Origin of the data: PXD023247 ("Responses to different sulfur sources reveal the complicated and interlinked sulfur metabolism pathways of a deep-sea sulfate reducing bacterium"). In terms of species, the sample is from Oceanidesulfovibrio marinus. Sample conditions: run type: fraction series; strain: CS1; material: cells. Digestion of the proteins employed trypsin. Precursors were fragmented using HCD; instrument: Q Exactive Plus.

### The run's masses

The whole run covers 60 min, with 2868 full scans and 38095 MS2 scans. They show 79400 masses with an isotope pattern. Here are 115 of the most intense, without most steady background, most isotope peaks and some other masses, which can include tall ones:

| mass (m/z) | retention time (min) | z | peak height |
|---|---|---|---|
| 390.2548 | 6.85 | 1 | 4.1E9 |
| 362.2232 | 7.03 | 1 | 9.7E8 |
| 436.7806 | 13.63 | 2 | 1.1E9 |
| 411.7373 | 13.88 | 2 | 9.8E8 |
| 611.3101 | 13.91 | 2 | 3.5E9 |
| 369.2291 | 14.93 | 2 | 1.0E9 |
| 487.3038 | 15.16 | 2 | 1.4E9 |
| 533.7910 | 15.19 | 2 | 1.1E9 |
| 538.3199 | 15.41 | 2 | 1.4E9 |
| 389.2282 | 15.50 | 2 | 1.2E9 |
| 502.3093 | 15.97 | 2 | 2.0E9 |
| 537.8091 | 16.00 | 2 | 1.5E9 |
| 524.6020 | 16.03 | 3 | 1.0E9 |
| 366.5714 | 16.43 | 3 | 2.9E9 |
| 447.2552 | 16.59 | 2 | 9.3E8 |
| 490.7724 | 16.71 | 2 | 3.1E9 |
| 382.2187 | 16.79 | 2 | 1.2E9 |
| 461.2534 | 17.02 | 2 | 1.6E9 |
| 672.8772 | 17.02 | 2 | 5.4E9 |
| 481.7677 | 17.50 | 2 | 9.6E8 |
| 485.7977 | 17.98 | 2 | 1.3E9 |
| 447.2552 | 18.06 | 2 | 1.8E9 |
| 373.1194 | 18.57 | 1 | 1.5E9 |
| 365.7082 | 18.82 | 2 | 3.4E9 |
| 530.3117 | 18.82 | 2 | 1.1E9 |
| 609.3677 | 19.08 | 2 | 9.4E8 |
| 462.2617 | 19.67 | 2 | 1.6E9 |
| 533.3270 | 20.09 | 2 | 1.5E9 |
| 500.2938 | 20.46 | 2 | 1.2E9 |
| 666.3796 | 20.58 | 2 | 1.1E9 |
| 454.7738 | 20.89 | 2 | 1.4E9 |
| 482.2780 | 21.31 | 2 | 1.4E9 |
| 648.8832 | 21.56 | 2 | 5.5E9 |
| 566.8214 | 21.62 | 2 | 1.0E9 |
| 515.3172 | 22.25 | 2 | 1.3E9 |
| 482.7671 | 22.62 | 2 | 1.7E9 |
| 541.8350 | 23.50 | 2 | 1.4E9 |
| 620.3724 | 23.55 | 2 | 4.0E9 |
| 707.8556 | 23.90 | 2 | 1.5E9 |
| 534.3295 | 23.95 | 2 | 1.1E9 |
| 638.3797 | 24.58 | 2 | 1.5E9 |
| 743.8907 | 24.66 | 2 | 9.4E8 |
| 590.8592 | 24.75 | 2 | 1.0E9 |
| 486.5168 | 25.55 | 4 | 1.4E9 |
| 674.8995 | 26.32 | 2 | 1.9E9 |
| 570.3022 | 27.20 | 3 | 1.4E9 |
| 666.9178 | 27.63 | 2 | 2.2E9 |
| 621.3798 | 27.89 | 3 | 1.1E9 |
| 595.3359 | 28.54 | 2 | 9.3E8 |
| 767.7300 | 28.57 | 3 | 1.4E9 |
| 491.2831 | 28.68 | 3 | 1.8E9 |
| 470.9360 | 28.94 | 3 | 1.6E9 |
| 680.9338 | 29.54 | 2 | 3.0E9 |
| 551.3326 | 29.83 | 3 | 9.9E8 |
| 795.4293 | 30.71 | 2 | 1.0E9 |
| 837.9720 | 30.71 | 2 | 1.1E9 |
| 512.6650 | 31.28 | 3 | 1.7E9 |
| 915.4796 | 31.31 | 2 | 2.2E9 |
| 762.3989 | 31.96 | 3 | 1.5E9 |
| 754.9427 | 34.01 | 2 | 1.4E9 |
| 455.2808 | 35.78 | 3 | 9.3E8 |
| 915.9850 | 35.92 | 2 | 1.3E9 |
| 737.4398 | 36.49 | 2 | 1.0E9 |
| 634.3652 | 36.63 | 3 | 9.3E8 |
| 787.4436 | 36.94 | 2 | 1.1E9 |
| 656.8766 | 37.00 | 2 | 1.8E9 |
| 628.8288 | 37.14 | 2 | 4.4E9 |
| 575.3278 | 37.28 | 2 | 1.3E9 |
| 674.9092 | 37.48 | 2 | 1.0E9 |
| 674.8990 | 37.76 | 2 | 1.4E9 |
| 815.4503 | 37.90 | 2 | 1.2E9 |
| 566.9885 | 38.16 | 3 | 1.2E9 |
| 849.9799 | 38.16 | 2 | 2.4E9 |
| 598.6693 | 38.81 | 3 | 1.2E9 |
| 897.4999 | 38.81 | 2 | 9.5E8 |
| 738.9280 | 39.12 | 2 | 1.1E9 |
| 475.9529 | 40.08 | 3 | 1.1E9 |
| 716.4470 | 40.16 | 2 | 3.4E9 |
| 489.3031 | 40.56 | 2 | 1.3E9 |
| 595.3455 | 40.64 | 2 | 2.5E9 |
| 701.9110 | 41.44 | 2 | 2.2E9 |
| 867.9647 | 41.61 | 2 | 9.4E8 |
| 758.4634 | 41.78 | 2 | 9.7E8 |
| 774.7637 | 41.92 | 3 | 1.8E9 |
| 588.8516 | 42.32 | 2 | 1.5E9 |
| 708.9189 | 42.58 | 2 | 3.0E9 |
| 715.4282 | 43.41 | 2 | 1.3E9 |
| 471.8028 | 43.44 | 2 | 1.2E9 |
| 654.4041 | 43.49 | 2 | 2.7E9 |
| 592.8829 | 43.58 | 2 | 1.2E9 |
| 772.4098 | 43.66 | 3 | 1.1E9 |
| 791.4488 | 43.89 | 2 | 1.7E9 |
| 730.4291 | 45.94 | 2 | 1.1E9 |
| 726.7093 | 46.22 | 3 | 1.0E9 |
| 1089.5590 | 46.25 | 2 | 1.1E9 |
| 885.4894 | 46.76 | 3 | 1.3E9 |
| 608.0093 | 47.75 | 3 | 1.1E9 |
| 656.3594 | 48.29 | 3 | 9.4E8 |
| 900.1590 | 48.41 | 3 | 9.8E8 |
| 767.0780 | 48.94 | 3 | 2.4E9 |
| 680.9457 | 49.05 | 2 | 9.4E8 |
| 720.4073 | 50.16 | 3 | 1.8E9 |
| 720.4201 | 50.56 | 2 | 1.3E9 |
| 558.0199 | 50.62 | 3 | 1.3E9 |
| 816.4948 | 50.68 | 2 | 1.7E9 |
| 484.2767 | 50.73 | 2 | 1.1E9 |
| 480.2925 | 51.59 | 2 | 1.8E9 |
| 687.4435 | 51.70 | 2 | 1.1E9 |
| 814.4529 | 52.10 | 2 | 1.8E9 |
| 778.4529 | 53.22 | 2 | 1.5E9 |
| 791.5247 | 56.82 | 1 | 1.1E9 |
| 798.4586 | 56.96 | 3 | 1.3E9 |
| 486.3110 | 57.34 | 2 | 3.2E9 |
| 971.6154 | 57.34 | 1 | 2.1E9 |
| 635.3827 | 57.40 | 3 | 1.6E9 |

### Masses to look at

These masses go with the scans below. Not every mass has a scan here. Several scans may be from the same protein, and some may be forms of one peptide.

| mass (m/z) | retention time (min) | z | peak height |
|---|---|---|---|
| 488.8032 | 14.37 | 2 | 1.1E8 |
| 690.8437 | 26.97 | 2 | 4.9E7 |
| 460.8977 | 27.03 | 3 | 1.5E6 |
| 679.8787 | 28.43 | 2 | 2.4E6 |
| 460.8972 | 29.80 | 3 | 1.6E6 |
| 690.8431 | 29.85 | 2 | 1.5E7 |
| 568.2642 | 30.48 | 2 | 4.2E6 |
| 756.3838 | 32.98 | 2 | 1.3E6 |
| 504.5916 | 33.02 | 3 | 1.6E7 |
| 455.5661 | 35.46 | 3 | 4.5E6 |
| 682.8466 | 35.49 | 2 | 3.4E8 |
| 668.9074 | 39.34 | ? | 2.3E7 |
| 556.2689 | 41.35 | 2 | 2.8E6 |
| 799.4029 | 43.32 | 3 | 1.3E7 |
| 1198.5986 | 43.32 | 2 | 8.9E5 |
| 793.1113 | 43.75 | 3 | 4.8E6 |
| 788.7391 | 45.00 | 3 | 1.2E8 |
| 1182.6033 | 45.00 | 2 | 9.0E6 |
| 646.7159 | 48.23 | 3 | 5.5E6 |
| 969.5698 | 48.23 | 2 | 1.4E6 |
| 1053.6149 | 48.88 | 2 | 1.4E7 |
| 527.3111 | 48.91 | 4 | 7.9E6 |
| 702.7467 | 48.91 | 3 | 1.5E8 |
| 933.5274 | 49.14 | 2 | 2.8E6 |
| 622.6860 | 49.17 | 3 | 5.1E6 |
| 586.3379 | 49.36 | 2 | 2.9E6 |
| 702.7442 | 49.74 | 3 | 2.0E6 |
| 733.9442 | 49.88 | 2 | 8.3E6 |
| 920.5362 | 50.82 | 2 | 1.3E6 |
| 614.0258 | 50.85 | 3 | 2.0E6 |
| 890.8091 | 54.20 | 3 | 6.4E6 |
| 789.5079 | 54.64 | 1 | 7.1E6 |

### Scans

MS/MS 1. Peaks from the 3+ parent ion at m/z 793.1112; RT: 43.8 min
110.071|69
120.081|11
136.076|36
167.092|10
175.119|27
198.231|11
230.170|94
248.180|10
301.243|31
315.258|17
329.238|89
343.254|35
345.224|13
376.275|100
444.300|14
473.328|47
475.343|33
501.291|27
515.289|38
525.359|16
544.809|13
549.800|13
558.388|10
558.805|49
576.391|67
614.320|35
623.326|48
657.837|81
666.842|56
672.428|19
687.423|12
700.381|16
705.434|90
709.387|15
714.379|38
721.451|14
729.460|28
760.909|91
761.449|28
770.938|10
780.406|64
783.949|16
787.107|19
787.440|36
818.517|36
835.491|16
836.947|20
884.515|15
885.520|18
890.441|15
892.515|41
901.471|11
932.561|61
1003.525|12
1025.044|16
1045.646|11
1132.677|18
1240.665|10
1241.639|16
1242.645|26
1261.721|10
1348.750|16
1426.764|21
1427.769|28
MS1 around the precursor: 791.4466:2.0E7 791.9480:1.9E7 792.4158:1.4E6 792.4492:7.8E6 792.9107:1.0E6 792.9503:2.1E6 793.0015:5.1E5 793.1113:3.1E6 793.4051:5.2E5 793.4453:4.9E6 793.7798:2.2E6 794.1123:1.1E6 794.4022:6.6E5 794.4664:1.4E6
Match: (tmt)-VPVFYGHSESINIETVK(tmt)
Estimated confidence: 0.99
Protein: Aspartate-semialdehyde dehydrogenase (asd, A0A6P1ZPW2)
Identified fragments: 110.071: imm(H), 120.081: imm(F), 136.076: imm(Y), 230.170: intact tag, 301.243: a1, 329.238: b1, 376.275: y1, 475.343: y2, 515.289: b7^2+, 525.359: b3, 549.800: b8-H2O^2+, 558.805: b8^2+, 576.391: y3, 614.320: b9-H2O^2+, 623.326: b9^2+, 657.837: b10-H2O^2+, 666.842: b10^2+, 672.428: b4, 687.423: y4-H2O, 705.434: y4, 714.379: b11-H2O^2+, 780.406: b12^2+, 787.107: prec-H2O^3+, 787.440: prec-NH3^3+, 818.517: y5, 835.491: b5, 836.947: b13^2+, 892.515: b6, 901.471: b14^2+, 932.561: y6, 1025.044: y16^2+, 1045.646: y7, 1132.677: y8, 1261.721: y9, 1348.750: y10

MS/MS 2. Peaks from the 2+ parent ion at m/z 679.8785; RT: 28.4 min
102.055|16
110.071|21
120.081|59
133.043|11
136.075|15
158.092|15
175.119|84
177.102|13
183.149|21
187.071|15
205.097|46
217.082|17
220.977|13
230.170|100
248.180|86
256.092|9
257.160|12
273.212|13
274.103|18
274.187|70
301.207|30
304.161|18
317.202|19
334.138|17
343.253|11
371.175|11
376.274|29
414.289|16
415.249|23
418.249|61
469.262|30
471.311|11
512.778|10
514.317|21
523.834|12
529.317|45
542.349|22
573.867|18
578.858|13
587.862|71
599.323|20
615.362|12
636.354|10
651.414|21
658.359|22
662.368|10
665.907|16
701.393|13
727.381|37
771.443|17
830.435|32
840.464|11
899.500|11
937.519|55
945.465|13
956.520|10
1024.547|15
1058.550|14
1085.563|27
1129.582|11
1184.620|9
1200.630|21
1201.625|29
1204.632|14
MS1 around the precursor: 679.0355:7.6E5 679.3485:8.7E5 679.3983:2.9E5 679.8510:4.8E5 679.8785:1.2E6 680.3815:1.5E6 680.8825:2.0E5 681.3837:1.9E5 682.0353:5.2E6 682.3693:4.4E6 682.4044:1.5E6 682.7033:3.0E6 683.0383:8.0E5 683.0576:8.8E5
Match: (tmt)-AIDELQGQ(deam)VR
Estimated confidence: 0.99
Protein: Aspartate-semialdehyde dehydrogenase (asd, A0A6P1ZPW2)
Identified fragments: 102.055: imm(E), 158.092: y1-NH3, 175.119: y1, 230.170: intact tag, 257.160: y2-NH3, 273.212: a1, 274.187: y2, 301.207: b1, 414.289: b2, 529.317: b3, 658.359: b4, 701.393: y6, 771.443: b5, 830.435: y7, 899.500: b6, 945.465: y8, 956.520: b7, 1058.550: y9, 1085.563: b8

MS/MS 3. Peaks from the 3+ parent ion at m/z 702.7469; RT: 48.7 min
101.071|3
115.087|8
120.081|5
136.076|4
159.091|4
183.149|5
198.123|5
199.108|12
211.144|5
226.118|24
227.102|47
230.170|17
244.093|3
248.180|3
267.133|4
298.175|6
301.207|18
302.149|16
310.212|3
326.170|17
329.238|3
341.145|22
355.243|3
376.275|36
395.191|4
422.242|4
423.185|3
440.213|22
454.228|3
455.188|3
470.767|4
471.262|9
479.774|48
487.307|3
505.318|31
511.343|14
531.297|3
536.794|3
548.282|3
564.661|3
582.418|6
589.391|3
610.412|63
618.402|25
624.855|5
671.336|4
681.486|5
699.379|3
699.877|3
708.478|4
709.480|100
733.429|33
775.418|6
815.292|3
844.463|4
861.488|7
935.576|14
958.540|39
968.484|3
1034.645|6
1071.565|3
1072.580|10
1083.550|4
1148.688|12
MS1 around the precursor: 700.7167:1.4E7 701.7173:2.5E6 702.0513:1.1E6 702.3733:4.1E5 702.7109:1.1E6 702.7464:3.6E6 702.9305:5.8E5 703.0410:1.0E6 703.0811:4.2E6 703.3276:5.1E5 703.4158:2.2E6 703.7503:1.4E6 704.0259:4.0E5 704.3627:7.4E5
Match: (tmt)-APLVVPEVNPQDLEK(tmt)
Estimated confidence: 0.99
Protein: Aspartate-semialdehyde dehydrogenase (asd, A0A6P1ZPW2)
Identified fragments: 101.071: imm(Q), 183.149: internal-PL-CO, 198.123: internal-PQ-CO, 199.108: internal-PE-CO, 211.144: internal-PL, 226.118: internal-PQ, 227.102: internal-PE, 230.170: intact tag, 244.093: internal-QD, 301.207: b1, 310.212: internal-PLV, 326.170: internal-VPE, 341.145: internal-PQD, 376.275: y1, 422.242: y5-H2O^2+, 440.213: internal-PEVN, 454.228: internal-PQDL, 455.188: internal-NPQD, 470.767: y6-H2O^2+, 471.262: y6-NH3^2+, 479.774: y6^2+, 487.307: y2-H2O, 505.318: y2, 511.343: b3, 536.794: y7^2+, 582.418: a4, 610.412: b4, 618.402: y3, 681.486: a5, 699.379: y10^2+, 699.877: y10^2+ iso1, 709.480: b5, 733.429: y4, 844.463: y5-NH3, 861.488: y5, 935.576: b7, 958.540: y6, 1034.645: b8, 1072.580: y7, 1148.688: b9

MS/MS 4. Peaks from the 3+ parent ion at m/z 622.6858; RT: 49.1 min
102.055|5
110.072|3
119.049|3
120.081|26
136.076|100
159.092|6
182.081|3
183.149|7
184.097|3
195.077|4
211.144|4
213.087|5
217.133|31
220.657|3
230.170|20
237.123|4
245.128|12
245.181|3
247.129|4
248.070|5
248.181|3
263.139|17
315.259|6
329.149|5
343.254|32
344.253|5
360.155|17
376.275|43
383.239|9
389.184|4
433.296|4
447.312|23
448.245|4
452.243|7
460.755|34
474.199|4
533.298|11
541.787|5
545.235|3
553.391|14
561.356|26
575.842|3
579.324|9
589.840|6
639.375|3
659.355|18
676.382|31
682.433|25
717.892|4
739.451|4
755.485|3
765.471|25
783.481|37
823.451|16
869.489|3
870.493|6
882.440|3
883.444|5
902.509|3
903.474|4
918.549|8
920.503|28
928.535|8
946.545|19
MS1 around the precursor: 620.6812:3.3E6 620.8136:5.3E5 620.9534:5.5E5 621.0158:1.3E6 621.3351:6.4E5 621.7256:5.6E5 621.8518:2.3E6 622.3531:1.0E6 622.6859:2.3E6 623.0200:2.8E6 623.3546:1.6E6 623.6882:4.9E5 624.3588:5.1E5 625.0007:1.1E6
Match: (tmt)-LPLETYPFDNAK(tmt)
Estimated confidence: 0.99
Protein: Dihydroorotate dehydrogenase electron transfer subunit (DQK91_20005, A0A6P1ZAX2)
Identified fragments: 102.055: imm(E), 120.081: imm(F), 136.076: imm(Y), 183.149: internal-PL-CO, 211.144: internal-PL, 217.133: internal-PF-CO, 230.170: intact tag, 245.128: internal-PF, 315.259: a1, 343.254: b1, 360.155: internal-PFD, 376.275: y1, 447.312: y2, 452.243: y6-NH3^2+, 460.755: y6^2+, 474.199: internal-PFDN, 545.235: internal-PFDNA, 553.391: b3, 561.356: y3, 659.355: y4-NH3, 676.382: y4, 682.433: b4, 755.485: a5, 765.471: b5-H2O, 783.481: b5, 823.451: y5, 903.474: y6-NH3, 918.549: a6, 920.503: y6, 928.535: b6-H2O, 946.545: b6

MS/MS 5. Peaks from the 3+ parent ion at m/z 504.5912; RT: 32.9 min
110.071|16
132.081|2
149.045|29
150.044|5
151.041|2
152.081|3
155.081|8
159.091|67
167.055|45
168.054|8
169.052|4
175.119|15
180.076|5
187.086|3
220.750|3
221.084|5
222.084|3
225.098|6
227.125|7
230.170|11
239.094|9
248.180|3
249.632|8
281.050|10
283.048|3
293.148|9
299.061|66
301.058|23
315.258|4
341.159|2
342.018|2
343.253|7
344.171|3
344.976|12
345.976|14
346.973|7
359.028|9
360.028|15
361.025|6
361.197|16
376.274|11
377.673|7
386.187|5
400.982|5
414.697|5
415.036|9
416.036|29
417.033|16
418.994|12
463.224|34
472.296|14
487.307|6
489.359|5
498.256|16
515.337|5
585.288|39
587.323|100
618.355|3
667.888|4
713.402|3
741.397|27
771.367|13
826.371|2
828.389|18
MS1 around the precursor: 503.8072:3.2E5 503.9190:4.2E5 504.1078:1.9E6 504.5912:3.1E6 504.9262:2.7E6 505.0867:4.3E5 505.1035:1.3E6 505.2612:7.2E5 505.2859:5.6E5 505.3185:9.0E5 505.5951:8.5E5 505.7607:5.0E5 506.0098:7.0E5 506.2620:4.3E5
Match: (tmt)-LEDPGWSHWR
Estimated confidence: 0.99
Protein: Dihydroorotate dehydrogenase electron transfer subunit (DQK91_20005, A0A6P1ZAX2)
Identified fragments: 110.071: imm(H), 155.081: internal-PG, 159.091: imm(W), 175.119: y1, 225.098: internal-SH, 230.170: intact tag, 249.632: y3^2+, 293.148: y4^2+, 315.258: a1, 341.159: internal-PGW, 343.253: b1, 344.171: y2-NH3, 361.197: y2, 377.673: y5-NH3^2+, 386.187: y5^2+, 414.697: y6^2+, 463.224: y7^2+, 472.296: b2, 498.256: y3, 585.288: y4, 587.323: b3, 713.402: a5, 741.397: b5, 771.367: y5, 828.389: y6

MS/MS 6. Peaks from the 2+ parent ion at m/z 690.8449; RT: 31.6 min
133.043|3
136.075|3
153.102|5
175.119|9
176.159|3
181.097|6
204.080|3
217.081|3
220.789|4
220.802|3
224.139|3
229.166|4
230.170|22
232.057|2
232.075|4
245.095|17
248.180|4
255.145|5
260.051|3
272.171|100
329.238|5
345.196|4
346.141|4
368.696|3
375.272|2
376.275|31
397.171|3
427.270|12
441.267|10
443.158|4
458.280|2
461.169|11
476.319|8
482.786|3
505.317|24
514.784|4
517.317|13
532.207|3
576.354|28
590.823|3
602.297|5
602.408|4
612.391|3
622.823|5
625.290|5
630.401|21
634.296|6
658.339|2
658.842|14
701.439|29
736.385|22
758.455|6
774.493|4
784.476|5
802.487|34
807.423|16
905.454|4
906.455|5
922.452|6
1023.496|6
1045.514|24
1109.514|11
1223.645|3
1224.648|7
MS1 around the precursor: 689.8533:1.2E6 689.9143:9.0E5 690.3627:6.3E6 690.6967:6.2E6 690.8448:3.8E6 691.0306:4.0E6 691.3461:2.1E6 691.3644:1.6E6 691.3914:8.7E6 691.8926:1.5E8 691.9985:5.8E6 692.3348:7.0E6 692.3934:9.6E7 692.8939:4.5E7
Match: (tmt)-DLFNM(ox)QDPR
Estimated confidence: 0.95
Protein: Aspartate-semialdehyde dehydrogenase (asd, A0A6P1ZPW2)
Identified fragments: 175.119: y1, 230.170: intact tag, 255.145: y2-NH3, 272.171: y2, 345.196: b1, 458.280: b2, 658.842: prec-CH4SO^2+, 1045.514: b7-CH4SO, 1109.514: b7

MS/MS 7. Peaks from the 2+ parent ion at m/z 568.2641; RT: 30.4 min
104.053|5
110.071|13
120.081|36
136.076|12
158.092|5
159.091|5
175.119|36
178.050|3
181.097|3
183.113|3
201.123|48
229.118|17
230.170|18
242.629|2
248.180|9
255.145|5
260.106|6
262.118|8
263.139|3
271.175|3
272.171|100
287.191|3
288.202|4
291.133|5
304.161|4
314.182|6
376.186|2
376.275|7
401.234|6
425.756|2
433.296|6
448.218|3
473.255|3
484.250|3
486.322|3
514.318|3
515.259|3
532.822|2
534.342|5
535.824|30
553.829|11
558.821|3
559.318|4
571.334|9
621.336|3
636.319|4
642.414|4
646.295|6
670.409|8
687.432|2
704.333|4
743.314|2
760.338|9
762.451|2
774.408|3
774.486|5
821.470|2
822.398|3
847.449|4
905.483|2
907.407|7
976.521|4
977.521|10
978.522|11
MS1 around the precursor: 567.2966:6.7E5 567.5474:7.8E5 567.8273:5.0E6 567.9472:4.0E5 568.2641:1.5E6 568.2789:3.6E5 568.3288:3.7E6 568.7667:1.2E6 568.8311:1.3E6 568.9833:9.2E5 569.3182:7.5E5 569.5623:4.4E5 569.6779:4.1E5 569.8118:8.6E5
Match: DLFNMQDPR
Estimated confidence: 0.99
Protein: Aspartate-semialdehyde dehydrogenase (asd, A0A6P1ZPW2)
Identified fragments: 104.053: imm(M), 120.081: imm(F), 158.092: y1-NH3, 175.119: y1, 201.123: a2, 229.118: b2, 255.145: y2-NH3, 260.106: internal-MQ, 262.118: internal-FN, 272.171: y2, 376.186: b3, 515.259: y4, 646.295: y5, 743.314: y6-NH3, 760.338: y6, 907.407: y7

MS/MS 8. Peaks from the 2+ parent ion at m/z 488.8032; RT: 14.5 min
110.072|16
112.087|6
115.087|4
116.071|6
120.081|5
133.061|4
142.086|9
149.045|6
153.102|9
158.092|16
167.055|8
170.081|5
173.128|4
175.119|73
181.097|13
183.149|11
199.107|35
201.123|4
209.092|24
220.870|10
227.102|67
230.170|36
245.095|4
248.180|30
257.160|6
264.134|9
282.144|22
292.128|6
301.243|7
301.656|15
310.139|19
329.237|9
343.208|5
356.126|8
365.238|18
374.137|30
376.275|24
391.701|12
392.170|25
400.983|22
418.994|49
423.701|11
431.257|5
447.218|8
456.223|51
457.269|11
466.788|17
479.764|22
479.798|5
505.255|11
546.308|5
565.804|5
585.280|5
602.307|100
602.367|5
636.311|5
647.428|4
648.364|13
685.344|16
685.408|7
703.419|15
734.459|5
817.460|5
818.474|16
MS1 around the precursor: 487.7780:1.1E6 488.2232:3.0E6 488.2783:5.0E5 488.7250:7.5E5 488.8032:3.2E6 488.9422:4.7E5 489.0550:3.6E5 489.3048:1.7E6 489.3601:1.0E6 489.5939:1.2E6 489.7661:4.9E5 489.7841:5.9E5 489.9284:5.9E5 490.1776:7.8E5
Match: (tmt)-VTATTVR
Estimated confidence: 0.55
Other contenders: something else [0.45]
Protein: Aspartate-semialdehyde dehydrogenase (asd, A0A6P1ZPW2), if the peptide is right
Identified fragments: 112.087: imm(R-NH3), 158.092: y1-NH3, 175.119: y1, 230.170: intact tag, 257.160: y2-NH3, 301.243: a1, 329.237: b1, 479.798: prec-H2O^2+, 602.367: b4, 648.364: y6, 685.408: b5-H2O, 703.419: b5

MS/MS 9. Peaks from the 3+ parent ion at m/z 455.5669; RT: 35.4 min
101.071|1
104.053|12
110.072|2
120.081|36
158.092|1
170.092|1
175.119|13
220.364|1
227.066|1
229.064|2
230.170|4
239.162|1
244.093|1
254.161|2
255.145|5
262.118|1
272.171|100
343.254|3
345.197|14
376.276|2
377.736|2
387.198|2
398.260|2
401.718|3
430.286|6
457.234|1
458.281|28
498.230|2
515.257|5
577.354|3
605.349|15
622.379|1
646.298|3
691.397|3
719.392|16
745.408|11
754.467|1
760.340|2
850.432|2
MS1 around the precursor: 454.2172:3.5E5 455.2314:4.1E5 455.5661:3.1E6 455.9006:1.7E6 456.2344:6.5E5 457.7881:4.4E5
Relative to scan 7, this peptide measures about 229.17 Da heavier. Recurring here: that scan's y1, y2, y4, y5 and y6. Shifted by that mass: that scan's b2 to 458.281, b3 to 605.349.
Match: (tmt)-DLFNMQDPR
Estimated confidence: 0.99
Protein: Aspartate-semialdehyde dehydrogenase (asd, A0A6P1ZPW2)
Identified fragments: 101.071: imm(Q), 104.053: imm(M), 120.081: imm(F), 158.092: y1-NH3, 175.119: y1, 230.170: intact tag, 244.093: internal-QD, 254.161: y2-H2O, 255.145: y2-NH3, 262.118: internal-FN, 272.171: y2, 345.197: b1, 387.198: y3, 430.286: a2, 458.281: b2, 498.230: y4-NH3, 515.257: y4, 577.354: a3, 605.349: b3, 646.298: y5, 691.397: a4, 719.392: b4, 760.340: y6, 850.432: b5

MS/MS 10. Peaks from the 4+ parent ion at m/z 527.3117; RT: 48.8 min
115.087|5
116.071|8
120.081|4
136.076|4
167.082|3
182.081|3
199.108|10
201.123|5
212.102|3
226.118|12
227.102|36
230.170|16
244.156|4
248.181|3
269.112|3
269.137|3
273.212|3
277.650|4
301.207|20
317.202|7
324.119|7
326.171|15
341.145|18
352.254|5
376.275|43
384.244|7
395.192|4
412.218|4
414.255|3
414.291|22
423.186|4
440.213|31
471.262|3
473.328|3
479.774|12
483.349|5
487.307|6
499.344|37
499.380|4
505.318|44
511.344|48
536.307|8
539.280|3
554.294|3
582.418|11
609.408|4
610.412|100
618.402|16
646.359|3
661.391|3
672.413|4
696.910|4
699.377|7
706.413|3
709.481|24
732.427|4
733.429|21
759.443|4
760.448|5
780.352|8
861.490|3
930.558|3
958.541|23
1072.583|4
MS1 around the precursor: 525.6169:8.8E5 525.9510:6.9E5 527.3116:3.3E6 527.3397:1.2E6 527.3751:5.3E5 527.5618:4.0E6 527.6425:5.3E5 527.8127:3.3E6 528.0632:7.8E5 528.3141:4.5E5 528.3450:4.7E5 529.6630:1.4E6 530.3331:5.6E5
Same neutral mass as scan 3, in a different charge state and at about the same time. Recurring here: that scan's y2, y3, y4, y5, y6, y6^2+, y7 and y10^2+.
Match: (tmt)-APLVVPEVNPQDLEK(tmt)
Estimated confidence: 0.99
Protein: Aspartate-semialdehyde dehydrogenase (asd, A0A6P1ZPW2)
Identified fragments: 199.108: internal-PE-CO, 212.102: internal-NP, 226.118: internal-PQ, 227.102: internal-PE, 230.170: intact tag, 244.156: y2-H2O^2+, 273.212: a1, 301.207: b1, 326.171: internal-VPE, 341.145: internal-PQD, 376.275: y1, 440.213: internal-PEVN, 471.262: y6-NH3^2+, 479.774: y6^2+, 483.349: a3, 487.307: y2-H2O, 505.318: y2, 511.344: b3, 582.418: a4, 610.412: b4, 618.402: y3, 699.377: y10^2+, 709.481: b5, 733.429: y4, 861.490: y5, 958.541: y6, 1072.583: y7

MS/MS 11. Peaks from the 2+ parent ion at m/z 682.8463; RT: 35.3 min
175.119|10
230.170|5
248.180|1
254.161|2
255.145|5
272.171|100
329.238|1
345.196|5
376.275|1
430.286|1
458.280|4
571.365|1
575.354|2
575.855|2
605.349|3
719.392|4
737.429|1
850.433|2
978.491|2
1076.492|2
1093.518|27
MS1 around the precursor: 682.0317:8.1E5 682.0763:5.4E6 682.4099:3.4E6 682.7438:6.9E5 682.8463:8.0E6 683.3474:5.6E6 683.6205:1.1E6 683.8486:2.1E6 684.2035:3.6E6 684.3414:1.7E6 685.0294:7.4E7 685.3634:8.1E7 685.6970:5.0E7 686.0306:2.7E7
The same neutral mass as scan 9, in a different charge state and at about the same time. Recurring here: scan 9's b1, b2, b3, b4, b5, y1 and y2.
Match: (tmt)-DLFNMQDPR
Estimated confidence: 0.99
Protein: Aspartate-semialdehyde dehydrogenase (asd, A0A6P1ZPW2)
Identified fragments: 175.119: y1, 230.170: intact tag, 254.161: y2-H2O, 255.145: y2-NH3, 272.171: y2, 345.196: b1, 430.286: a2, 458.280: b2, 605.349: b3, 719.392: b4, 850.433: b5, 978.491: b6, 1076.492: b7-NH3, 1093.518: b7

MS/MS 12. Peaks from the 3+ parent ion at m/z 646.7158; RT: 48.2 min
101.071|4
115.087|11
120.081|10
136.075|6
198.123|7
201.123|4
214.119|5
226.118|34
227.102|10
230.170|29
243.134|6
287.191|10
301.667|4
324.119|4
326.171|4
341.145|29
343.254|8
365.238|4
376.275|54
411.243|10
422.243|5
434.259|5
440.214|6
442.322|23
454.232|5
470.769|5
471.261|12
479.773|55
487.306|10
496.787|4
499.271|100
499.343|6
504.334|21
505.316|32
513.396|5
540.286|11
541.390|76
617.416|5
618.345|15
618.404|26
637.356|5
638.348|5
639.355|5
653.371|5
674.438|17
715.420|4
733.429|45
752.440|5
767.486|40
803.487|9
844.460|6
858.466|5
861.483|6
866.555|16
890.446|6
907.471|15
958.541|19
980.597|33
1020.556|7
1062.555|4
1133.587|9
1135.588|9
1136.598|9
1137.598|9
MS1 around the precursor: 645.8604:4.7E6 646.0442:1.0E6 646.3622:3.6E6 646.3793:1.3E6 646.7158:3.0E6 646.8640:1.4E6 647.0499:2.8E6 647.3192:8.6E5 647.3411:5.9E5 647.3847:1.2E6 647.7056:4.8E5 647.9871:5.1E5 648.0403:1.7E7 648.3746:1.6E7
Relative to scan 10, this peptide measures about 168.09 Da lighter. The peaks in common include scan 10's y1, y2, y3, y4, y5, y6 and y6^2+. Moved by the same mass: scan 10's b3 to 343.254 (b1 here), b4 to 442.322 (b2 here), b5 to 541.390 (b3 here).
Match: (tmt)-LVVPEVNPQDLEK(tmt)
Estimated confidence: 0.99
Protein: Aspartate-semialdehyde dehydrogenase (asd, A0A6P1ZPW2)
Identified fragments: 101.071: imm(Q), 198.123: internal-PQ-CO, 214.119: internal-VN, 226.118: internal-PQ, 227.102: internal-PE, 230.170: intact tag, 243.134: internal-LE, 326.171: internal-VPE, 341.145: internal-PQD, 343.254: b1, 376.275: y1, 422.243: y5-H2O^2+, 440.214: internal-PEVN, 442.322: b2, 454.232: internal-PQDL, 470.769: y6-H2O^2+, 471.261: y6-NH3^2+, 479.773: y6^2+, 487.306: y2-H2O, 505.316: y2, 513.396: a3, 541.390: b3, 618.404: y3, 715.420: y4-H2O, 733.429: y4, 767.486: b5, 844.460: y5-NH3, 861.483: y5, 866.555: b6, 958.541: y6, 980.597: b7

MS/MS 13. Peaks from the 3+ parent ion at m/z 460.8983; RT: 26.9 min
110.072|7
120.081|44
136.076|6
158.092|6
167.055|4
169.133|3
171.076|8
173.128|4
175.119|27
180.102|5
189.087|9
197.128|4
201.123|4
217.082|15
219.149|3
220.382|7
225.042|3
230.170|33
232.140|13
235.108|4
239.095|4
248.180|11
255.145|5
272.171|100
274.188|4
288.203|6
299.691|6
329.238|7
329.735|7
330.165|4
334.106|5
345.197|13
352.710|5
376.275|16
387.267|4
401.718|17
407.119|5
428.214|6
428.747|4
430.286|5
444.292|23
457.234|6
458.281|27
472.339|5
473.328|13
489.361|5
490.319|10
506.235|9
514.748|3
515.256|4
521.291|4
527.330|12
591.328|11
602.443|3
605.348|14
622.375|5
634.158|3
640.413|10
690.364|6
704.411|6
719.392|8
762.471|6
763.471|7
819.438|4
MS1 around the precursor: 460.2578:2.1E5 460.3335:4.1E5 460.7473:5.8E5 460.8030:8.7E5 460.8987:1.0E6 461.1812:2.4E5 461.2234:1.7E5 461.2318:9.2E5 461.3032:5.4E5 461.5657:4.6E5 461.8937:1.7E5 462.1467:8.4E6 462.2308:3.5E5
The same neutral mass as scan 6, at another charge, but 5 min earlier. Shared peaks include scan 6's b1, b2, y1 and y2.
Match: (tmt)-DLFNM(ox)QDPR
Estimated confidence: 0.99
Protein: Aspartate-semialdehyde dehydrogenase (asd, A0A6P1ZPW2)
Identified fragments: 120.081: imm(F), 158.092: y1-NH3, 175.119: y1, 230.170: intact tag, 255.145: y2-NH3, 272.171: y2, 345.197: b1, 430.286: a2, 458.281: b2, 515.256: y4, 605.348: b3, 719.392: b4

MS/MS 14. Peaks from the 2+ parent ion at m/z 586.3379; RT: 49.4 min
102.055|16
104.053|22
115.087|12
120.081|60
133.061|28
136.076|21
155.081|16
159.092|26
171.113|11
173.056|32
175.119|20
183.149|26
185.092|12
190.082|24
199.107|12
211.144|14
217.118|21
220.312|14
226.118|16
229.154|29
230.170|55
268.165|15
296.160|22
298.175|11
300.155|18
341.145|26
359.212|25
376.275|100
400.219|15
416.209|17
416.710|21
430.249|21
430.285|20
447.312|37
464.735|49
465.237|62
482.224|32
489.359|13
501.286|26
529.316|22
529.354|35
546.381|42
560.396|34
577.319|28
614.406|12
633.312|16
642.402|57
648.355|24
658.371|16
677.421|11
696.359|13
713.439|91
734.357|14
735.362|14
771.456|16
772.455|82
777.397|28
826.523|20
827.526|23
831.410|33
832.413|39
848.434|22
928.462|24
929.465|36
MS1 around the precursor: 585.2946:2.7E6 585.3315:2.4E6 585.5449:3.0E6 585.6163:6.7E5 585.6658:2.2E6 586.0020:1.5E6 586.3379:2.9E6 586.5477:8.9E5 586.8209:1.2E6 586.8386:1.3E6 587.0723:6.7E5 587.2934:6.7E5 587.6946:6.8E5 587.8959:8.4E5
Match: (tmt)-VTVWGPLGN
Estimated confidence: 0.55
Other contenders: something else [0.45]
Protein: Dihydroorotate dehydrogenase electron transfer subunit (DQK91_20005, A0A6P1ZAX2), if the peptide is right
Identified fragments: 133.061: y1, 159.092: imm(W), 173.056: y2-NH3, 190.082: y2, 230.170: intact tag, 400.219: y4, 430.285: b2, 529.354: b3, 772.455: b5

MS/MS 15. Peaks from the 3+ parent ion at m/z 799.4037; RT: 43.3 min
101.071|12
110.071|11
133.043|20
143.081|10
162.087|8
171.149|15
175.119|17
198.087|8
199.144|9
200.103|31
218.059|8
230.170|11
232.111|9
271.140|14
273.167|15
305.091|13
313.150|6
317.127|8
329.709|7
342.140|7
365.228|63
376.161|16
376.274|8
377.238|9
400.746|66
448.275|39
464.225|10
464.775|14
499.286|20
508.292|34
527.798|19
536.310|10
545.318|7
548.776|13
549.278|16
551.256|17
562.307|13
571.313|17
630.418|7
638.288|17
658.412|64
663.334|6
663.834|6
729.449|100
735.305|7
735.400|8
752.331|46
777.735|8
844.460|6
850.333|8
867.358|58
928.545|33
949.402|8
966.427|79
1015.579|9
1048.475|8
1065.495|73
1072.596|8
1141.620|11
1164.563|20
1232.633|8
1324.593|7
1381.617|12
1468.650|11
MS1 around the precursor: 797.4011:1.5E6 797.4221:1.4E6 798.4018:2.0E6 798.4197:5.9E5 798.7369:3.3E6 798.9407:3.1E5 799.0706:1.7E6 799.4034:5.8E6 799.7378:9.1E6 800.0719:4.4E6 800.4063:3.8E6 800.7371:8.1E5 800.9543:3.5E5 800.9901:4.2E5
Match: (tmt)-FAPIAAQSGC(cam)VVVDNSSAW(diox)R
Estimated confidence: 0.90
Protein: Aspartate-semialdehyde dehydrogenase (asd, A0A6P1ZPW2)
Identified fragments: 101.071: imm(Q), 133.043: imm(C(cam)), 143.081: internal-AA, 171.149: internal-VV-CO, 175.119: y1, 199.144: internal-VV, 200.103: internal-AQ, 218.059: internal-GC(cam), 230.170: intact tag, 271.140: internal-AAQ, 305.091: internal-SGC(cam), 317.127: internal-GC(cam)V, 376.161: y2-NH3, 377.238: b1, 448.275: b2, 464.225: y3, 551.256: y4, 630.418: a4, 638.288: y5, 658.412: b4, 729.449: b5, 735.305: y6-NH3, 752.331: y6, 850.333: y7-NH3, 867.358: y7, 928.545: b7, 949.402: y8-NH3, 966.427: y8, 1015.579: b8, 1048.475: y9-NH3, 1065.495: y9, 1072.596: b9, 1164.563: y10, 1232.633: b10, 1324.593: y11, 1381.617: y12, 1468.650: y13

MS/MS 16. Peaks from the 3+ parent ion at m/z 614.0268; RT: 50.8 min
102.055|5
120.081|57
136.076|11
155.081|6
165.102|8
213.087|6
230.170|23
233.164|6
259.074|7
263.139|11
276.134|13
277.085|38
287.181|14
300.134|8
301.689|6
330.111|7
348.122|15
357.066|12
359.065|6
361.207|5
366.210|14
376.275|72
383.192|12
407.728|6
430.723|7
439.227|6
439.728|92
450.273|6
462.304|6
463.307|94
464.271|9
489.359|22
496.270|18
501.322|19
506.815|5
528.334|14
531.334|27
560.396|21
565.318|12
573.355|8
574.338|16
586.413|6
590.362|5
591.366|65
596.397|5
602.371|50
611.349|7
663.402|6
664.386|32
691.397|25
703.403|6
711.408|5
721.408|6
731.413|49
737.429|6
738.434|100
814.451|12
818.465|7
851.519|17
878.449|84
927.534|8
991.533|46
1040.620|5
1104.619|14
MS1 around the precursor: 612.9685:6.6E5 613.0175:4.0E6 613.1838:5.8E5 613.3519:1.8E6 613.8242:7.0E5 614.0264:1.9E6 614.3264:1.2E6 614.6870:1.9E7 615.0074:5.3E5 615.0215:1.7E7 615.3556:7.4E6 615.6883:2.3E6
Match: (tmt)-TAYVPGLDSFAIK(tmt)
Estimated confidence: 0.95
Protein: Ectoine utilization protein EutC (eutC, A0ABX6NH62)
Identified fragments: 120.081: imm(F), 136.076: imm(Y), 230.170: intact tag, 376.275: y1, 489.359: y2, 560.396: y3, 565.318: b3, 664.386: b4, 818.465: b6
Likely co-fragmented peptide: (tmt)-TSLAEM(ox)LLFQSK(tmt), 3+, precursor 614.69. Ions: 463.307: y2, 531.334: b3, 591.366: y3, 602.371: b4, 731.413: b5, 738.434: y4, 851.519: y5, 878.449: b6, 991.533: b7, 1104.619: b8

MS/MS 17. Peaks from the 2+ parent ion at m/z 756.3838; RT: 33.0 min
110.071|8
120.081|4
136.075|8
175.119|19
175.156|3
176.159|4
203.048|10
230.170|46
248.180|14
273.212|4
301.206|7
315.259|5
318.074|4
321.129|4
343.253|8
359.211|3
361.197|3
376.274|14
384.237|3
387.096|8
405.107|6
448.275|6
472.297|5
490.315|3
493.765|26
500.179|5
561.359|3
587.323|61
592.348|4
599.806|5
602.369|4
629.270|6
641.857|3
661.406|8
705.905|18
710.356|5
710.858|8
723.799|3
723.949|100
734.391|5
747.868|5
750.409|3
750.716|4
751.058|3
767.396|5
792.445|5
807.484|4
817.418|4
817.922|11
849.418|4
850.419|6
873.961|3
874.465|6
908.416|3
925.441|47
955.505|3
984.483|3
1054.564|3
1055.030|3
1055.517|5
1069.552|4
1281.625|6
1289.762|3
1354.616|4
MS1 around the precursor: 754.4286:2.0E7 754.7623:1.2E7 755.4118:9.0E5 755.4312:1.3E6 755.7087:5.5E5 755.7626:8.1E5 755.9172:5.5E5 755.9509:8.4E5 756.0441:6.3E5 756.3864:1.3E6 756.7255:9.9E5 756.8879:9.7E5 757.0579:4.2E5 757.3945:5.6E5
The same neutral mass as scan 5, at another charge and at about the same time. Shared peaks include that scan's b1, b2, b3, y1 and y2.
Match: (tmt)-LEDPGWSHWR
Estimated confidence: 0.98
Protein: Dihydroorotate dehydrogenase electron transfer subunit (DQK91_20005, A0A6P1ZAX2)
Identified fragments: 110.071: imm(H), 175.119: y1, 230.170: intact tag, 315.259: a1, 343.253: b1, 361.197: y2, 472.297: b2, 587.323: b3, 747.868: prec-NH3^2+, 908.416: y7-NH3, 925.441: y7

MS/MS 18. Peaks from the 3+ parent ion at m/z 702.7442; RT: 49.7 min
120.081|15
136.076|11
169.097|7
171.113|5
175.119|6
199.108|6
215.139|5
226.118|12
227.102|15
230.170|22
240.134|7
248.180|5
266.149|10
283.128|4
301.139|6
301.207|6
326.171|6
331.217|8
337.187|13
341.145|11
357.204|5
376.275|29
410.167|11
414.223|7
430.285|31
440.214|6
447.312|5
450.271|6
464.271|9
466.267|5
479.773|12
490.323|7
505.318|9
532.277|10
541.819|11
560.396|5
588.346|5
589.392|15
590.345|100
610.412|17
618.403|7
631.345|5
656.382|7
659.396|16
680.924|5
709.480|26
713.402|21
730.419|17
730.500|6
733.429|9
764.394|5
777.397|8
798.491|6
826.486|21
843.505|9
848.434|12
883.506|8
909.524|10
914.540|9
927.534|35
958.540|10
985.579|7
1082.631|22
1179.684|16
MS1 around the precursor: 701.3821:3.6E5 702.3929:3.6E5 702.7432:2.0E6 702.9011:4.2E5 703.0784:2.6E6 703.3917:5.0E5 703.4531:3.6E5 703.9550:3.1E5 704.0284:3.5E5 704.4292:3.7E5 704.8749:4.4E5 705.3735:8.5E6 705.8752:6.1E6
The same neutral mass as scan 10, at another charge. Shared peaks include that scan's b4, b5, y1, y2, y3, y4, y6 and y6^2+.
Match: (tmt)-APLVVPEVNPQDLEK(tmt)
Estimated confidence: 0.99
Protein: Aspartate-semialdehyde dehydrogenase (asd, A0A6P1ZPW2)
Identified fragments: 230.170: intact tag, 301.207: b1, 376.275: y1, 479.773: y6^2+, 505.318: y2, 610.412: b4, 618.403: y3, 709.480: b5, 733.429: y4, 958.540: y6

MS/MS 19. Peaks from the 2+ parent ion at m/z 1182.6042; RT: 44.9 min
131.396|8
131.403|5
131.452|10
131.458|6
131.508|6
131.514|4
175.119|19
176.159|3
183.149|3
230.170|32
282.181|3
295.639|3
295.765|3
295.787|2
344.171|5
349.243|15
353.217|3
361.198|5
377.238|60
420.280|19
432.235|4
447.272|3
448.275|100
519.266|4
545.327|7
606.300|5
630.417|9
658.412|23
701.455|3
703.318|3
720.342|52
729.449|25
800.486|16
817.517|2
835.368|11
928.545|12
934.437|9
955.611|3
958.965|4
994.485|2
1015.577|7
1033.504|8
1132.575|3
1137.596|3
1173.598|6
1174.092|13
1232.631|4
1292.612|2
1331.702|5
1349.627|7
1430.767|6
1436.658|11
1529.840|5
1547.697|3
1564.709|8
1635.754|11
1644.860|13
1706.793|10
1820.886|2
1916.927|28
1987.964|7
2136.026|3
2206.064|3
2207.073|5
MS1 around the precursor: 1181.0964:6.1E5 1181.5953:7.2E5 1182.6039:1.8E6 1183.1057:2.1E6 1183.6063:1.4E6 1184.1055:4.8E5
Compared with scan 15, this peptide measures about 32.00 Da lighter. Shared peaks include that scan's b1, b2, b4, b5, b7, b8, b10 and y1. Moved by the same mass: scan 15's y3 to 432.235, y4 to 519.266, y5 to 606.300, y6 to 720.342, y7 to 835.368.
Match: (tmt)-FAPIAAQSGC(cam)VVVDNSSAWR
Estimated confidence: 0.99
Protein: Aspartate-semialdehyde dehydrogenase (asd, A0A6P1ZPW2)
Identified fragments: 175.119: y1, 230.170: intact tag, 282.181: internal-API, 344.171: y2-NH3, 349.243: a1, 353.217: internal-APIA, 361.198: y2, 377.238: b1, 420.280: a2, 432.235: y3, 448.275: b2, 519.266: y4, 545.327: b3, 606.300: y5, 630.417: a4, 658.412: b4, 701.455: a5, 703.318: y6-NH3, 720.342: y6, 729.449: b5, 800.486: b6, 835.368: y7, 928.545: b7, 934.437: y8, 958.965: y18^2+, 994.485: y19^2+, 1015.577: b8, 1033.504: y9, 1132.575: y10, 1173.598: prec-H2O^2+, 1174.092: prec-NH3^2+, 1232.631: b10, 1292.612: y11, 1331.702: b11, 1349.627: y12, 1430.767: b12, 1436.658: y13, 1529.840: b13, 1547.697: y14-NH3, 1564.709: y14, 1635.754: y15, 1644.860: b14, 1706.793: y16, 1916.927: y18, 1987.964: y19

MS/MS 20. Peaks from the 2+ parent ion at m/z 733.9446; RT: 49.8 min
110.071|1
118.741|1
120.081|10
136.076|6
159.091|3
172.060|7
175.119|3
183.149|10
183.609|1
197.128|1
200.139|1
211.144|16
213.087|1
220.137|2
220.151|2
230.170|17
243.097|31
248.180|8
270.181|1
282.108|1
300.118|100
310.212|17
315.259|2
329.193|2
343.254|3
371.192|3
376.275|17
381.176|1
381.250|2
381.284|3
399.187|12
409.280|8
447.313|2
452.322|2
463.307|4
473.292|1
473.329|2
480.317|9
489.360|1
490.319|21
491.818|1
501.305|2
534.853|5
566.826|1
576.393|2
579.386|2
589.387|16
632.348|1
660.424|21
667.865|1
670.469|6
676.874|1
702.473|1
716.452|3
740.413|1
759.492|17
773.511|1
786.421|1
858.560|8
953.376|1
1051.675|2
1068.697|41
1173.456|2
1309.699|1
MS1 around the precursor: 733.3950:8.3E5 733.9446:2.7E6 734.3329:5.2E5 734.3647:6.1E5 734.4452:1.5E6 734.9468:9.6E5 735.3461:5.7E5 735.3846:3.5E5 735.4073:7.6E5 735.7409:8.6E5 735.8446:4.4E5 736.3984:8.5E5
Match: unknown

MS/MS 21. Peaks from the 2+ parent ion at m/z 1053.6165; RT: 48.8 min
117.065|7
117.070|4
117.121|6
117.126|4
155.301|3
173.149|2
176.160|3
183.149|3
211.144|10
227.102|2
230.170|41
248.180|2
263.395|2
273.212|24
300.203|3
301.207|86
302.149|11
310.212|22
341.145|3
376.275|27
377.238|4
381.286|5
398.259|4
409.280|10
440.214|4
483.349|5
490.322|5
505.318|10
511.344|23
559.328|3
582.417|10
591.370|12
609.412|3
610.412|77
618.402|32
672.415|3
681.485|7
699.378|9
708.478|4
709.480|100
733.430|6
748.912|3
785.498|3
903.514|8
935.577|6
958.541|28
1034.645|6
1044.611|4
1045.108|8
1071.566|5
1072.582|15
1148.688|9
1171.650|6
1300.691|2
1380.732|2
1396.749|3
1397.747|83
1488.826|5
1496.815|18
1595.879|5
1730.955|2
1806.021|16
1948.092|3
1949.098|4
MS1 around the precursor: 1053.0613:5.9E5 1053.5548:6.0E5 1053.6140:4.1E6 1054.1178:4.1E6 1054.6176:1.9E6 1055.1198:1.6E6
Same neutral mass as scan 3, at another charge and at about the same time. Shared peaks include that scan's b9, y1, y2, y3, y4, y6, y7 and y10^2+.
Match: (tmt)-APLVVPEVNPQDLEK(tmt)
Estimated confidence: 0.99
Protein: Aspartate-semialdehyde dehydrogenase (asd, A0A6P1ZPW2)
Identified fragments: 183.149: internal-PL-CO, 211.144: internal-PL, 227.102: internal-PE, 230.170: intact tag, 273.212: a1, 301.207: b1, 310.212: internal-PLV, 341.145: internal-PQD, 376.275: y1, 398.259: b2, 409.280: internal-PLVV, 440.214: internal-PEVN, 483.349: a3, 505.318: y2, 511.344: b3, 582.417: a4, 610.412: b4, 618.402: y3, 681.485: a5, 699.378: y10^2+, 709.480: b5, 733.430: y4, 748.912: y11^2+, 903.514: y14^2+, 935.577: b7, 958.541: y6, 1034.645: b8, 1044.611: prec-H2O^2+, 1045.108: prec-NH3^2+, 1072.582: y7, 1148.688: b9, 1171.650: y8, 1300.691: y9, 1380.732: y10-NH3, 1397.747: y10, 1488.826: b12, 1496.815: y11, 1595.879: y12, 1730.955: b14, 1806.021: y14

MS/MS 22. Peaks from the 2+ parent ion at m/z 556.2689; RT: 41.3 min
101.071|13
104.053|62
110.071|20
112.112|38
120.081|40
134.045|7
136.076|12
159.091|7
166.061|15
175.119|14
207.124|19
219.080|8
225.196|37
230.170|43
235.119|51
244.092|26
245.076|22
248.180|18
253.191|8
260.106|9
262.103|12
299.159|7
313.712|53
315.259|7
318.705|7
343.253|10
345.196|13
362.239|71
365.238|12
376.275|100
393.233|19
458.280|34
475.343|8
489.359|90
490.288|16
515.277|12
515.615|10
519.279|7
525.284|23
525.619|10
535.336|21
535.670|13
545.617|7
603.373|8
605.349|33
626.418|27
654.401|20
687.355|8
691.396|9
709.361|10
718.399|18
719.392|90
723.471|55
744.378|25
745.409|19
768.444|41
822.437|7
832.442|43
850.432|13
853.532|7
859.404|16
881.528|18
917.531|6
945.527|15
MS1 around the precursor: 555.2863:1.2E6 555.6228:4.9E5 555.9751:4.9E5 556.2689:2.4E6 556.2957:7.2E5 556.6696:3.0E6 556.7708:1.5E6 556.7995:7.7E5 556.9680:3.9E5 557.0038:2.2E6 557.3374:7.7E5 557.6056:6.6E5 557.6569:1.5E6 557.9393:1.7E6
Relative to scan 11, this peptide measures about 253.15 Da lighter. Shared peaks include scan 11's b1, b2, b3, b4 and b5.
Match: (tmt)-DLFNMQD
Estimated confidence: 0.98
Protein: Aspartate-semialdehyde dehydrogenase (asd, A0A6P1ZPW2)
Identified fragments: 101.071: imm(Q), 104.053: imm(M), 120.081: imm(F), 134.045: y1, 230.170: intact tag, 244.092: y2-H2O, 245.076: y2-NH3, 262.103: y2, 345.196: b1, 458.280: b2, 605.349: b3, 691.396: a4, 719.392: b4, 822.437: a5, 850.432: b5

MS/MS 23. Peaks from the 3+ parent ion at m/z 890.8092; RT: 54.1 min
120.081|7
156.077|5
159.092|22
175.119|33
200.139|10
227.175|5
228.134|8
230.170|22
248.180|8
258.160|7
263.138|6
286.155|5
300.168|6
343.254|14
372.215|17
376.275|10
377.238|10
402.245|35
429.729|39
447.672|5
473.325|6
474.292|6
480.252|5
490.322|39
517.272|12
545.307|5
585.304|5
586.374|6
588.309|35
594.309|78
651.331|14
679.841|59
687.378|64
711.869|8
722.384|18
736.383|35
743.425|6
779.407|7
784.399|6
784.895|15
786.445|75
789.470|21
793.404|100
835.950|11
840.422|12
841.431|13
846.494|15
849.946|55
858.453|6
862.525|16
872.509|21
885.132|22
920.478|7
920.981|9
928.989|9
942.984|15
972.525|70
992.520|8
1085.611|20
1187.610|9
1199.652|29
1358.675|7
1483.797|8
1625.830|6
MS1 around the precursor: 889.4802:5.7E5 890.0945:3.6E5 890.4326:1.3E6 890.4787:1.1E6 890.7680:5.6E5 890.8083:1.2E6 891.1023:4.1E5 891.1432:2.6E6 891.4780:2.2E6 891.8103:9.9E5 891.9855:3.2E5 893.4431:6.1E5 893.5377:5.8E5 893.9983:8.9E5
Match: (tmt)-IREDDTIDNGLNLWVVADNLR
Estimated confidence: 0.99
Protein: Aspartate-semialdehyde dehydrogenase (asd, A0A6P1ZPW2)
Identified fragments: 159.092: imm(W), 175.119: y1, 200.139: internal-LN-CO, 228.134: internal-LN, 230.170: intact tag, 258.160: internal-WV-CO, 286.155: internal-WV, 300.168: internal-LW, 343.254: b1, 372.215: b4^2+, 402.245: y3, 429.729: b5^2+, 480.252: b6^2+, 517.272: y4, 585.304: b8-H2O^2+, 588.309: y5, 594.309: b8^2+, 651.331: b9^2+, 679.841: b10^2+, 687.378: y6, 736.383: b11^2+, 743.425: b4, 784.399: b12-H2O^2+, 784.895: b12-NH3^2+, 786.445: y7, 793.404: b12^2+, 841.431: b5-NH3, 849.946: b13^2+, 858.453: b5, 885.132: prec-NH3^3+, 942.984: b14^2+, 972.525: y8, 992.520: b15^2+, 1085.611: y9, 1187.610: b8, 1199.652: y10, 1358.675: b10, 1483.797: y13

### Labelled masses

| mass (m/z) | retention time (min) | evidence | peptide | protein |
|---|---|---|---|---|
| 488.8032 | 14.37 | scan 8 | (tmt)-VTATTVR (uncertain) | asd, if the peptide is right |
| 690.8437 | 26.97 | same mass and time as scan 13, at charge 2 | (tmt)-DLFNM(ox)QDPR | asd |
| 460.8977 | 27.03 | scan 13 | (tmt)-DLFNM(ox)QDPR | asd |
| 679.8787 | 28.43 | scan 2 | (tmt)-AIDELQGQ(deam)VR | asd |
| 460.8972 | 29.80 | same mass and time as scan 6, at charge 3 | (tmt)-DLFNM(ox)QDPR | asd |
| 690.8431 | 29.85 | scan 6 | (tmt)-DLFNM(ox)QDPR | asd |
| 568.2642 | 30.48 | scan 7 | DLFNMQDPR | asd |
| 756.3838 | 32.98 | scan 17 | (tmt)-LEDPGWSHWR | Dihydroorotate dehydrogenase electron transfer subunit (A0A6P1ZAX2) |
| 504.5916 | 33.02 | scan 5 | (tmt)-LEDPGWSHWR | Dihydroorotate dehydrogenase electron transfer subunit (A0A6P1ZAX2) |
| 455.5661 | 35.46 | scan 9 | (tmt)-DLFNMQDPR | asd |
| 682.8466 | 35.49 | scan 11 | (tmt)-DLFNMQDPR | asd |
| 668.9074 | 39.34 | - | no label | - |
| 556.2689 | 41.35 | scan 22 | (tmt)-DLFNMQD | asd |
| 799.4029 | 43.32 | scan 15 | (tmt)-FAPIAAQSGC(cam)VVVDNSSAW(diox)R | asd |
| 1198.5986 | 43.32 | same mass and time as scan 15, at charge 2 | (tmt)-FAPIAAQSGC(cam)VVVDNSSAW(diox)R | asd |
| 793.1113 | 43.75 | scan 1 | (tmt)-VPVFYGHSESINIETVK(tmt) | asd |
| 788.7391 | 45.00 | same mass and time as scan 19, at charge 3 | (tmt)-FAPIAAQSGC(cam)VVVDNSSAWR | asd |
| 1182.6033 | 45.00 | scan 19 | (tmt)-FAPIAAQSGC(cam)VVVDNSSAWR | asd |
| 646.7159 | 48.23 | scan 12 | (tmt)-LVVPEVNPQDLEK(tmt) | asd |
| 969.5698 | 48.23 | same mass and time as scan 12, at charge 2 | (tmt)-LVVPEVNPQDLEK(tmt) | asd |
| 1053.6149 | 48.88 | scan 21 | (tmt)-APLVVPEVNPQDLEK(tmt) | asd |
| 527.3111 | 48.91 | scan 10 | (tmt)-APLVVPEVNPQDLEK(tmt) | asd |
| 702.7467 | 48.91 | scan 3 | (tmt)-APLVVPEVNPQDLEK(tmt) | asd |
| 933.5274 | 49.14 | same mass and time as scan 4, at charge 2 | (tmt)-LPLETYPFDNAK(tmt) | Dihydroorotate dehydrogenase electron transfer subunit (A0A6P1ZAX2) |
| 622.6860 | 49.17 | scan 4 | (tmt)-LPLETYPFDNAK(tmt) | Dihydroorotate dehydrogenase electron transfer subunit (A0A6P1ZAX2) |
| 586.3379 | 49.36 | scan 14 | (tmt)-VTVWGPLGN (uncertain) | Dihydroorotate dehydrogenase electron transfer subunit (A0A6P1ZAX2), if the peptide is right |
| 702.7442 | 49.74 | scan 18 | (tmt)-APLVVPEVNPQDLEK(tmt) | asd |
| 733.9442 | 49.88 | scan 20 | no label | - |
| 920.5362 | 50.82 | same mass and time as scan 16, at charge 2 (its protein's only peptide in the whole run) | (tmt)-TAYVPGLDSFAIK(tmt) | eutC (rests on one peptide) |
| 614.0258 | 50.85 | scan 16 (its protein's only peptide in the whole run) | (tmt)-TAYVPGLDSFAIK(tmt) | eutC (rests on one peptide) |
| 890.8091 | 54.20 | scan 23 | (tmt)-IREDDTIDNGLNLWVVADNLR | asd |
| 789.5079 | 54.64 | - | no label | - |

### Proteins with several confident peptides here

- Scans 1, 2, 3, 6, 7, 9, 10, 11, 12, 13, 15, 18, 19, 21, 22 and 23: 8 peptides of Aspartate-semialdehyde dehydrogenase (asd, A0A6P1ZPW2). These scans cover residues 83-102, 107-121, 167-185, 238-254 and 299-319 of its 348 residues. Scan 8 may belong here too.
- Scans 4, 5 and 17: 2 peptides of Dihydroorotate dehydrogenase electron transfer subunit (DQK91_20005, A0A6P1ZAX2). These scans cover residues 41-50 and 155-166 of its 272 residues. Scan 14 may belong here too.